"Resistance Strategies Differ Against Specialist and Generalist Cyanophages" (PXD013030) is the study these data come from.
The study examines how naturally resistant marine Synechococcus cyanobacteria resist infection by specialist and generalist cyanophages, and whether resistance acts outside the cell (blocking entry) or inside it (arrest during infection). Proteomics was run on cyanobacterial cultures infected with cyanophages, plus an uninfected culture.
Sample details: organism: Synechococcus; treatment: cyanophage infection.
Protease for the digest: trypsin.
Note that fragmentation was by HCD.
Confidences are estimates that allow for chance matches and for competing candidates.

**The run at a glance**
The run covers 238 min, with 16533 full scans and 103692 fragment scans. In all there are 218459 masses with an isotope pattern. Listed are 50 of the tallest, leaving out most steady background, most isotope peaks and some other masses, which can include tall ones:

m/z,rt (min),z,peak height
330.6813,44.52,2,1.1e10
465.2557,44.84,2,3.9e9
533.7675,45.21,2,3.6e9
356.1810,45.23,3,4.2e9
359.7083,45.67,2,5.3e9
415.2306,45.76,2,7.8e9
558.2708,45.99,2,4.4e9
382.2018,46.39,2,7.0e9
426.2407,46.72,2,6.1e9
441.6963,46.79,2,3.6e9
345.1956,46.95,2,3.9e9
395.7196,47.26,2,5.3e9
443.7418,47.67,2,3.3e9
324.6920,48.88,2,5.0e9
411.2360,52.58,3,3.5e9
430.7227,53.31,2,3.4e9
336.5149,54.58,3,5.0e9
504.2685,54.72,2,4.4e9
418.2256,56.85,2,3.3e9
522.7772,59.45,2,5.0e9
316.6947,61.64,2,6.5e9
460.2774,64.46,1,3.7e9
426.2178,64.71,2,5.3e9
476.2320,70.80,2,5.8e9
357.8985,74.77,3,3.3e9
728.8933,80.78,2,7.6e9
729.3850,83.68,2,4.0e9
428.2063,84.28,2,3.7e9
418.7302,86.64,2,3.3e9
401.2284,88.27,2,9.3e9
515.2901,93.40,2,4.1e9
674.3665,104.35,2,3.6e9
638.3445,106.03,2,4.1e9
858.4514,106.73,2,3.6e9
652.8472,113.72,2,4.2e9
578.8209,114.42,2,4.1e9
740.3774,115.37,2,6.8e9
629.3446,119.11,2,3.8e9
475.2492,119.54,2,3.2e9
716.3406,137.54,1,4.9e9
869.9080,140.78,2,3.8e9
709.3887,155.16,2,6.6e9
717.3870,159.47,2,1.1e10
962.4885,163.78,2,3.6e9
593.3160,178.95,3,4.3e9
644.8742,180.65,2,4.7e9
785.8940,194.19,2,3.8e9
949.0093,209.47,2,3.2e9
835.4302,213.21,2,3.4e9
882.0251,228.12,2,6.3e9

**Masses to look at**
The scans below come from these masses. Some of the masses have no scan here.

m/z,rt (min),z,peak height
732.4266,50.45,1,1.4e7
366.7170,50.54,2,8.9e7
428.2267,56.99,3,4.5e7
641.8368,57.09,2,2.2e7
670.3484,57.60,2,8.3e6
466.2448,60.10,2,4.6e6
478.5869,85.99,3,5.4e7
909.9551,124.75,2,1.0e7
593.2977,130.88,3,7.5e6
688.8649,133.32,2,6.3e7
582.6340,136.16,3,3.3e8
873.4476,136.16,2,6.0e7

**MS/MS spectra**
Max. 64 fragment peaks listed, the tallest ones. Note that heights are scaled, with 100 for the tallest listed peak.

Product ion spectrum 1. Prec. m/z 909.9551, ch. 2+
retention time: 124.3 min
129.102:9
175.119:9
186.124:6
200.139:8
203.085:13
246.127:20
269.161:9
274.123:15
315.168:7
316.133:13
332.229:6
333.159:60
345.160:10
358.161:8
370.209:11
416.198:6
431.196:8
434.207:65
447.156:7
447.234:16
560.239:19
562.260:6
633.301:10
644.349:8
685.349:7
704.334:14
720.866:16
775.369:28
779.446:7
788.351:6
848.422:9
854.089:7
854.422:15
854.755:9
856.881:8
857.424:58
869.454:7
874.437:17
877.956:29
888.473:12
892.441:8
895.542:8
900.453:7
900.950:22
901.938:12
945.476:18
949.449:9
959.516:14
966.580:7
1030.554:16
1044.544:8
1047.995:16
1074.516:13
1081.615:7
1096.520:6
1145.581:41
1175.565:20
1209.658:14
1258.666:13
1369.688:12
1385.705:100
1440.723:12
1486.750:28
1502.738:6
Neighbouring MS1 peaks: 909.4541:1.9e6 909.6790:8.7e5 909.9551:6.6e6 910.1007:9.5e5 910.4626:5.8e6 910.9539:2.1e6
Peak assignments: y1 +R (175.12); y4 +SQG (447.23); y5 +D (562.26); y6 +A (633.30); y7 +A (704.33); y8 +A (775.37); y11 +EAV (1074.52); y12 +T (1175.57); y14 +PL (1385.71); y15 +T (1486.75); b2 +[Carbamidomethyl]-M[Oxidation]K (333.16); b3 +T (434.21); b5 +PL (644.35); b7 +TE (874.44); b8 +A (945.48); b9 +V (1044.54); b2-CH4SO (269.16); b2-NH3 (316.13); b3-CH4SO (370.21); b3-H2O (416.20); precursor-CH4SO²⁺ (877.96); precursor-H2O²⁺ (900.95)
Peptide matches:
#1 [Carbamidomethyl]-M[Oxidation]KTPLTEAVAAADSQGR (confidence 50%)
#2 M[Oxidation]K[Carbamidomethyl]TPLTEAVAAADSQGR (confidence 25%)
Localization is not certain.

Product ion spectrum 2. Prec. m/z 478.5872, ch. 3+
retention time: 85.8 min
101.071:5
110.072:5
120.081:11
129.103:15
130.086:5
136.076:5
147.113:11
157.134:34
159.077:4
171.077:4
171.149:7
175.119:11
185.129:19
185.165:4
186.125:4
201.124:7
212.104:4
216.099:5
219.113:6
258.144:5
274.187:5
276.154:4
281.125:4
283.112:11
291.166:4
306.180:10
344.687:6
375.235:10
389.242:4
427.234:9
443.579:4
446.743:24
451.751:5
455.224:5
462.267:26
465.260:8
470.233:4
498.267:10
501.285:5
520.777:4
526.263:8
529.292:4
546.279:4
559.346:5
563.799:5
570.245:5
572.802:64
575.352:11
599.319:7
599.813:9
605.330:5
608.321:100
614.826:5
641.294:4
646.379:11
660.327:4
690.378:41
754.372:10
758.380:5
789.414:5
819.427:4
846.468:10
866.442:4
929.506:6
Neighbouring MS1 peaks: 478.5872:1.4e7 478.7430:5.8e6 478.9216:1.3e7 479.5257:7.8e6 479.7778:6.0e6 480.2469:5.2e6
Peak assignments: y1 +R (175.12); y2 +V (274.19); y3 +T (375.24); y4 +S (462.27); y5 +L (575.35); y6 +D (690.38); y8 +GV (846.47); b2 +LA (185.13); a2 (157.13); imm Q (101.07)
Peptide matches:
#1 LASQM[Carbamidomethyl]GVDLSTVR (confidence 45%)
#2 [Carbamidomethyl]-LASQMGVDLSTVR (confidence 5%)
Localization is not certain.

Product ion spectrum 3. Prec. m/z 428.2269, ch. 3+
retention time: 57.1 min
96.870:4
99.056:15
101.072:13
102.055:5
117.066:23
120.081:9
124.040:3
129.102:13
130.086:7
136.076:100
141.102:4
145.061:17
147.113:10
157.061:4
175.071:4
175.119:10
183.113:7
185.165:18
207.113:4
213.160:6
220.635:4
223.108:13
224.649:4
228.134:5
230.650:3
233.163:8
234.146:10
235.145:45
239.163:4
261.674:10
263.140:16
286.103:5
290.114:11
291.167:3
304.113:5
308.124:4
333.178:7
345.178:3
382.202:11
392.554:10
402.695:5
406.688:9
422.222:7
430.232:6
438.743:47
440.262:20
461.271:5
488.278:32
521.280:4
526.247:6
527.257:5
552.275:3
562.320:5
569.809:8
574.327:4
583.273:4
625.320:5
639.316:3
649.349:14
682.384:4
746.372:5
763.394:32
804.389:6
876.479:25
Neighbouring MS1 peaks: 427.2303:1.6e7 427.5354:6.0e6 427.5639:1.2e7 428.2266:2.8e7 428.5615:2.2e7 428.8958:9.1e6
Peak assignments: y1 +K (147.11); y3 +GE (333.18); y4 +K (461.27); y5 +T (562.32); y6 +S (649.35); y7 +N (763.39); y7²⁺ (382.20); y8 +L (876.48); y8²⁺ (438.74); y9²⁺ +V (488.28); y10²⁺ +Y (569.81); b2 +GS (145.06); b3 +Y (308.12); y1-H2O (129.10); y1-NH3 (130.09); y7-NH3 (746.37); y8-NH3²⁺ (430.23); b3-H2O (290.11); b8-H2O (804.39); a2 (117.07); precursor-H2O³⁺ (422.22); VL-CO internal (185.17); VL internal (213.16); LN internal (228.13); YV-CO internal (235.15); YV internal (263.14); imm E (102.06); imm Y (136.08)
Peptide matches:
#1 GSYVLNSTKGEK (confidence 99%)

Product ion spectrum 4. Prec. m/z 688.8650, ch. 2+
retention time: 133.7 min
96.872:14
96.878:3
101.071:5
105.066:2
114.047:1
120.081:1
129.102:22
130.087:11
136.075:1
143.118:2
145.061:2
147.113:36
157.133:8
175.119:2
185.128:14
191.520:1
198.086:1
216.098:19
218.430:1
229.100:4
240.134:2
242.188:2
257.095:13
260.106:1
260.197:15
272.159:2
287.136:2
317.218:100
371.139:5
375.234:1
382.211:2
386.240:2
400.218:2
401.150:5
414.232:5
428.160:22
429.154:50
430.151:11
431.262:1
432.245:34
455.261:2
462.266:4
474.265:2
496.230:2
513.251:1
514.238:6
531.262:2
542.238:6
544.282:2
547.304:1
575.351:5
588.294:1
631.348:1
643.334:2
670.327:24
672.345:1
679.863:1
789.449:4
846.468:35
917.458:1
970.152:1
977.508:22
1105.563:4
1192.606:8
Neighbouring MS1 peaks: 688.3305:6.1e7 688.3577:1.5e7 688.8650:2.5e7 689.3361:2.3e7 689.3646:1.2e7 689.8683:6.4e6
Peak assignments: y1 +R (175.12); y3 +TV (375.23); y4 +S (462.27); y5 +L (575.35); y7 +VD (789.45); y8 +G (846.47); y9 +M (977.51); y10 +Q (1105.56); y11 +S (1192.61); b2 +LA (185.13); b3 +S (272.16); b4 +Q (400.22); b5 +M (531.26); y10-H2O²⁺ (544.28); y11-NH3²⁺ (588.29); b4-H2O (382.21); b5-H2O (513.25); b5-NH3 (514.24); b7-NH3 (670.33); a2 (157.13); precursor-H2O²⁺ (679.86); ASQ internal (287.14); imm Q (101.07)
Peptide matches:
#1 LASQMGVDLSTVR (confidence 99%)

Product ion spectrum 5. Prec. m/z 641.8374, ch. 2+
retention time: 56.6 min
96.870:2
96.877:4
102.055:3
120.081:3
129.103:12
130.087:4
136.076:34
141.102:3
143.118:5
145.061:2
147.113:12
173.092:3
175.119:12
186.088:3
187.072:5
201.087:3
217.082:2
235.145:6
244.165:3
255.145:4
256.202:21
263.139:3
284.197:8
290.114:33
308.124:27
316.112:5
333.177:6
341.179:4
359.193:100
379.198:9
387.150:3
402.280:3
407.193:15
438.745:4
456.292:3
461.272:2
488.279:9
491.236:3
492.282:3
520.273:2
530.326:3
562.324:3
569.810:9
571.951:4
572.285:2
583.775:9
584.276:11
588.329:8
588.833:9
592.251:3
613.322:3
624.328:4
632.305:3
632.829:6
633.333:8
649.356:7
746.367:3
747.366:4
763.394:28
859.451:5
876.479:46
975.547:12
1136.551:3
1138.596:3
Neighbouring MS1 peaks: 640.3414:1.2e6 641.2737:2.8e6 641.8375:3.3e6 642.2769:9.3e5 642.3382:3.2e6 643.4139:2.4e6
The same neutral mass as scan 3, in a different charge state. Recurring here: scan 3's y4, y5, y6, y7, y8, y8²⁺, y9²⁺ and y10²⁺.
Peak assignments: y1 +K (147.11); y3 +GE (333.18); y4 +K (461.27); y5 +T (562.32); y6 +S (649.36); y7 +N (763.39); y8 +L (876.48); y8²⁺ (438.75); y9 +V (975.55); y9²⁺ (488.28); y10²⁺ +Y (569.81); y11²⁺ +S (613.32); b2 +GS (145.06); b3 +Y (308.12); b4 +V (407.19); b5 +L (520.27); b11 (1136.55); y1-H2O (129.10); y1-NH3 (130.09); y7-NH3 (746.37); y8-NH3 (859.45); b3-H2O (290.11); a4 (379.20); a5 (492.28); precursor-H2O²⁺ (632.83); GE internal (187.07); YV-CO internal (235.15); YV internal (263.14); imm E (102.06); imm Y (136.08); precursor-H2O²⁺+i (633.33)
Peptide matches:
#1 GSYVLNSTKGEK (confidence 99%)

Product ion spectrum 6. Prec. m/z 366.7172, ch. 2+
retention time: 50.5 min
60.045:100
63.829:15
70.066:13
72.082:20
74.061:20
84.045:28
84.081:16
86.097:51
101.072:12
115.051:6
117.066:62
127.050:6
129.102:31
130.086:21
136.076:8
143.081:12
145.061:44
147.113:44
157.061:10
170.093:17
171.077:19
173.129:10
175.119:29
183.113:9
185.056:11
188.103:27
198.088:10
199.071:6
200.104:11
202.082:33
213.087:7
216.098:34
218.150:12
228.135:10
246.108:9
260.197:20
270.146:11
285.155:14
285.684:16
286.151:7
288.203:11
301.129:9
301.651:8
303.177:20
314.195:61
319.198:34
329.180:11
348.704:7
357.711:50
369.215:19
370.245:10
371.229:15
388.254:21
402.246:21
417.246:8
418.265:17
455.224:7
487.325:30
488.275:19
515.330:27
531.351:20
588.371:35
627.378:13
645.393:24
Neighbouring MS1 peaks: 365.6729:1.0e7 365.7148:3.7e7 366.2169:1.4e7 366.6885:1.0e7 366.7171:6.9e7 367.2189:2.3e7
Peak assignments: y1 +K (147.11); y2 +I (260.20); y3 +Q (388.25); y4 +V (487.33); y5 +T (588.37); y6 +G (645.39); b2 +SG (145.06); b3 +T (246.11); y1-H2O (129.10); y1-NH3 (130.09); y3-H2O (370.25); y3-NH3 (371.23); y5-H2O²⁺ (285.68); y6-H2O (627.38); y6-H2O²⁺ (314.20); b2-H2O (127.05); b5-H2O (455.22); a1 (60.05); a2 (117.07); precursor-H2O²⁺ (357.71); VQ internal (228.14); TVQ internal (329.18); imm V (72.08); imm T (74.06); imm Q-NH3 (84.05); imm K-NH3 (84.08); imm L/I (86.10); imm Q (101.07)
Peptide matches:
#1 SGTVQIK (confidence 99%)

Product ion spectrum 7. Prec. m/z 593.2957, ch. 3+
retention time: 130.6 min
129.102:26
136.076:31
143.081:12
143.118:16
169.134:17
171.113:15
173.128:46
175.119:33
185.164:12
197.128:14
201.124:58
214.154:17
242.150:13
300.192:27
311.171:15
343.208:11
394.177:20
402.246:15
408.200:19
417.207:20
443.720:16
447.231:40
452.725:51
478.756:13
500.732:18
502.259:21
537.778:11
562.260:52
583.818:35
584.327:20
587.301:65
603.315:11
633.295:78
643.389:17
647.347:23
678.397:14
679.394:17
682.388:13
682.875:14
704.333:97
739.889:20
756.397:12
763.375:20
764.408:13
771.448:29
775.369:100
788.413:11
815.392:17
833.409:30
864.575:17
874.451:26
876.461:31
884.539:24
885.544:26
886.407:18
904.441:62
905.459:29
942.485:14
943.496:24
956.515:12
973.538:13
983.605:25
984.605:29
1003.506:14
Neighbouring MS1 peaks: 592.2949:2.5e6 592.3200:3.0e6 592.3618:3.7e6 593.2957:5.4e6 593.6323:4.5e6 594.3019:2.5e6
Peak assignments: y1 +R (175.12); y4 +SQG (447.23); y5 +D (562.26); y6 +A (633.30); y7 +A (704.33); y8 +A (775.37); b5 (603.32); b7 +TE (833.41); b7²⁺ (417.21); b8 +A (904.44); b8²⁺ (452.73); b9 +V (1003.51); b9²⁺ (502.26); b10²⁺ +A (537.78); b7-H2O (815.39); b7-H2O²⁺ (408.20); b8-H2O²⁺ (443.72); AA internal (143.08); AV-CO internal (143.12); AV internal (171.11); AVA internal (242.15)
Peptide matches:
#1 M[Dioxidation]KTPLTEAVAAADSQGR (confidence 85%)

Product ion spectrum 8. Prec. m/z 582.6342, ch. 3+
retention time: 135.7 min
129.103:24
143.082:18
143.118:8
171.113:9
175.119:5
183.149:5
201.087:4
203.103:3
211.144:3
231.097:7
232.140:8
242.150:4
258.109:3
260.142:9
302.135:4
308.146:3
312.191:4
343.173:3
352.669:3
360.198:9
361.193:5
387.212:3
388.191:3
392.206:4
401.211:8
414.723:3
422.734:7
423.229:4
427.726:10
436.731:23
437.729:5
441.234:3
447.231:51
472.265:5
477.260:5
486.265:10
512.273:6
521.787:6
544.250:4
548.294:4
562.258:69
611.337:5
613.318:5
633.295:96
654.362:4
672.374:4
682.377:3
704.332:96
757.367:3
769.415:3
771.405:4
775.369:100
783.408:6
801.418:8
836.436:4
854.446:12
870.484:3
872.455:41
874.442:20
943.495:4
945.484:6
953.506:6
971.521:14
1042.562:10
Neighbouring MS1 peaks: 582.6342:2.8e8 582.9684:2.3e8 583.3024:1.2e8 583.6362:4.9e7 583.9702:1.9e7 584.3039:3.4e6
Relative to scan 7, the neutral mass is about 31.98 Da lighter. Shared peaks include that scan's y1, y4, y5, y6, y7 and y8. Shifted by that mass, divided by the ion's charge: scan 7's b7 to 801.42, b7²⁺ to 401.21, b8 to 872.46, b8²⁺ to 436.73, b9 to 971.52.
Peak assignments: y1 +R (175.12); y2 +G (232.14); y3 +Q (360.20); y4 +S (447.23); y5 +D (562.26); y6 +A (633.30); y7 +A (704.33); y7²⁺ (352.67); y8 +A (775.37); y8²⁺ (388.19); y9 +V (874.44); b2 +MK (260.14); b3 +T (361.19); b6 +PLT (672.37); b7 +E (801.42); b7²⁺ (401.21); b8 +A (872.46); b8²⁺ (436.73); b9 +V (971.52); b9²⁺ (486.27); b10 +A (1042.56); b10²⁺ (521.79); y5-H2O (544.25); y6-H2O²⁺ (308.15); b6-H2O (654.36); b7-H2O (783.41); b7-H2O²⁺ (392.21); b8-H2O (854.45); b8-H2O²⁺ (427.73); b9-H2O (953.51); b9-H2O²⁺ (477.26); b11-H2O²⁺ (548.29); AA internal (143.08); AV-CO internal (143.12); AV internal (171.11); PL-CO internal (183.15); EA internal (201.09); TE-CO internal (203.10); PL internal (211.14); TE internal (231.10); AVA internal (242.15); AAD internal (258.11); TEA internal (302.14); TPL internal (312.19); PLTE internal (441.23); PLTEA internal (512.27); PLTEAV internal (611.34)
Peptide matches:
#1 MKTPLTEAVAAADSQGR (confidence 99%)

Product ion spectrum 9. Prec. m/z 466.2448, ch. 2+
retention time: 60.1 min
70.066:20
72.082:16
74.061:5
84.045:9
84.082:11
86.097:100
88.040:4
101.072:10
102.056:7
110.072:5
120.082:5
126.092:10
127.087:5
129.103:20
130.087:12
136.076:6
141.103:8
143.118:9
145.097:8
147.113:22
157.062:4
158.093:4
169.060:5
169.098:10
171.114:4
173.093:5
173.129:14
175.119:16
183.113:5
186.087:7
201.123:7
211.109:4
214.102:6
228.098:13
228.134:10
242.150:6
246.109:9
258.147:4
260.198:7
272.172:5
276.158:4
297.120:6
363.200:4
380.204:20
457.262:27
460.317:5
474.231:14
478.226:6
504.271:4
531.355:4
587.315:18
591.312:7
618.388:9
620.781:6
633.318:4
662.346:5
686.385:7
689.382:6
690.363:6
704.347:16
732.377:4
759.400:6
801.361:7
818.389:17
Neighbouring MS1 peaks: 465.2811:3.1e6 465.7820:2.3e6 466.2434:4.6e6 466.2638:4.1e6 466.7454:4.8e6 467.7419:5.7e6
Peak assignments: y1 +R (175.12); y4 +SPD (474.23); y5 +L (587.32); y6 +V (686.39); b3 +SSA (246.11); y1-NH3 (158.09); b2-H2O (157.06); b3-H2O (228.10); SAV internal (258.15); imm P (70.07); imm V (72.08); imm L/I (86.10); imm D (88.04)
Peptide matches:
#1 SSAVLSPDR (confidence 99%)

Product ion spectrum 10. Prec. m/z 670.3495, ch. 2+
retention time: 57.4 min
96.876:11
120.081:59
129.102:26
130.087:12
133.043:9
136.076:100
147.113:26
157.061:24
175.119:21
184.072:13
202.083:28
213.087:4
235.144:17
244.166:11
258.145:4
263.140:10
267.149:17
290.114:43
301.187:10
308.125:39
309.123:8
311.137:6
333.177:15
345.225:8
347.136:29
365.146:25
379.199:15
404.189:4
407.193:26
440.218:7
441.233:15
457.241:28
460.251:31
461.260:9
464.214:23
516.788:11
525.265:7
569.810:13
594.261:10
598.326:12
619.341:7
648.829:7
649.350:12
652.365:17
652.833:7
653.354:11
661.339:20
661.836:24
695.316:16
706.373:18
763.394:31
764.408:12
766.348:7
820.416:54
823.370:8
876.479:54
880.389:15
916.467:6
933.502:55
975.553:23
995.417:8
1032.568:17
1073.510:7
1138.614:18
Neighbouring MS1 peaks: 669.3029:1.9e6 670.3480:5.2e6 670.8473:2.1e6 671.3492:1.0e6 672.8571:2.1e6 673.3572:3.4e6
Relative to scan 5, this peptide measures about 57.02 Da heavier. Shared peaks include scan 5's b3, b4, y1 and y3. Shifted by that mass: that scan's y5 to 619.34, y6 to 706.37, y7 to 820.42, y8 to 933.50, y9 to 1032.57.
Peak assignments: y1 +K (147.11); y3 +GE (333.18); y5 +TK[Carbamidomethyl] (619.34); y6 +S (706.37); y7 +N (820.42); y8 +L (933.50); y9 +V (1032.57); y9²⁺ (516.79); b3 +GSY (308.13); b4 +V (407.19); y1-H2O (129.10); y1-NH3 (130.09); y2-H2O (258.15); y8-NH3 (916.47); b3-H2O (290.11); a4 (379.20); precursor-H2O²⁺ (661.34); precursor-NH3²⁺ (661.84); imm Y (136.08)
Peptide matches:
#1 GSYVLNSTK[Carbamidomethyl]GEK (confidence 65%)

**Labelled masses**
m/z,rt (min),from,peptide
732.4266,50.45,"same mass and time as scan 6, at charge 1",SGTVQIK
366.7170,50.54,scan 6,SGTVQIK
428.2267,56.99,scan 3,GSYVLNSTKGEK
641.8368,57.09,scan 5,GSYVLNSTKGEK
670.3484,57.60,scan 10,GSYVLNSTK[Carbamidomethyl]GEK (uncertain)
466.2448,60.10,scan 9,SSAVLSPDR
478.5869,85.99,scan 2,LASQM[Carbamidomethyl]GVDLSTVR (only a guess)
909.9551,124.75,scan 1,[Carbamidomethyl]-M[Oxidation]KTPLTEAVAAADSQGR (only a guess)
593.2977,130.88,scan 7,M[Dioxidation]KTPLTEAVAAADSQGR
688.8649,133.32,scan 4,LASQMGVDLSTVR
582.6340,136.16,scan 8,MKTPLTEAVAAADSQGR
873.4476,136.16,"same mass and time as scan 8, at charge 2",MKTPLTEAVAAADSQGR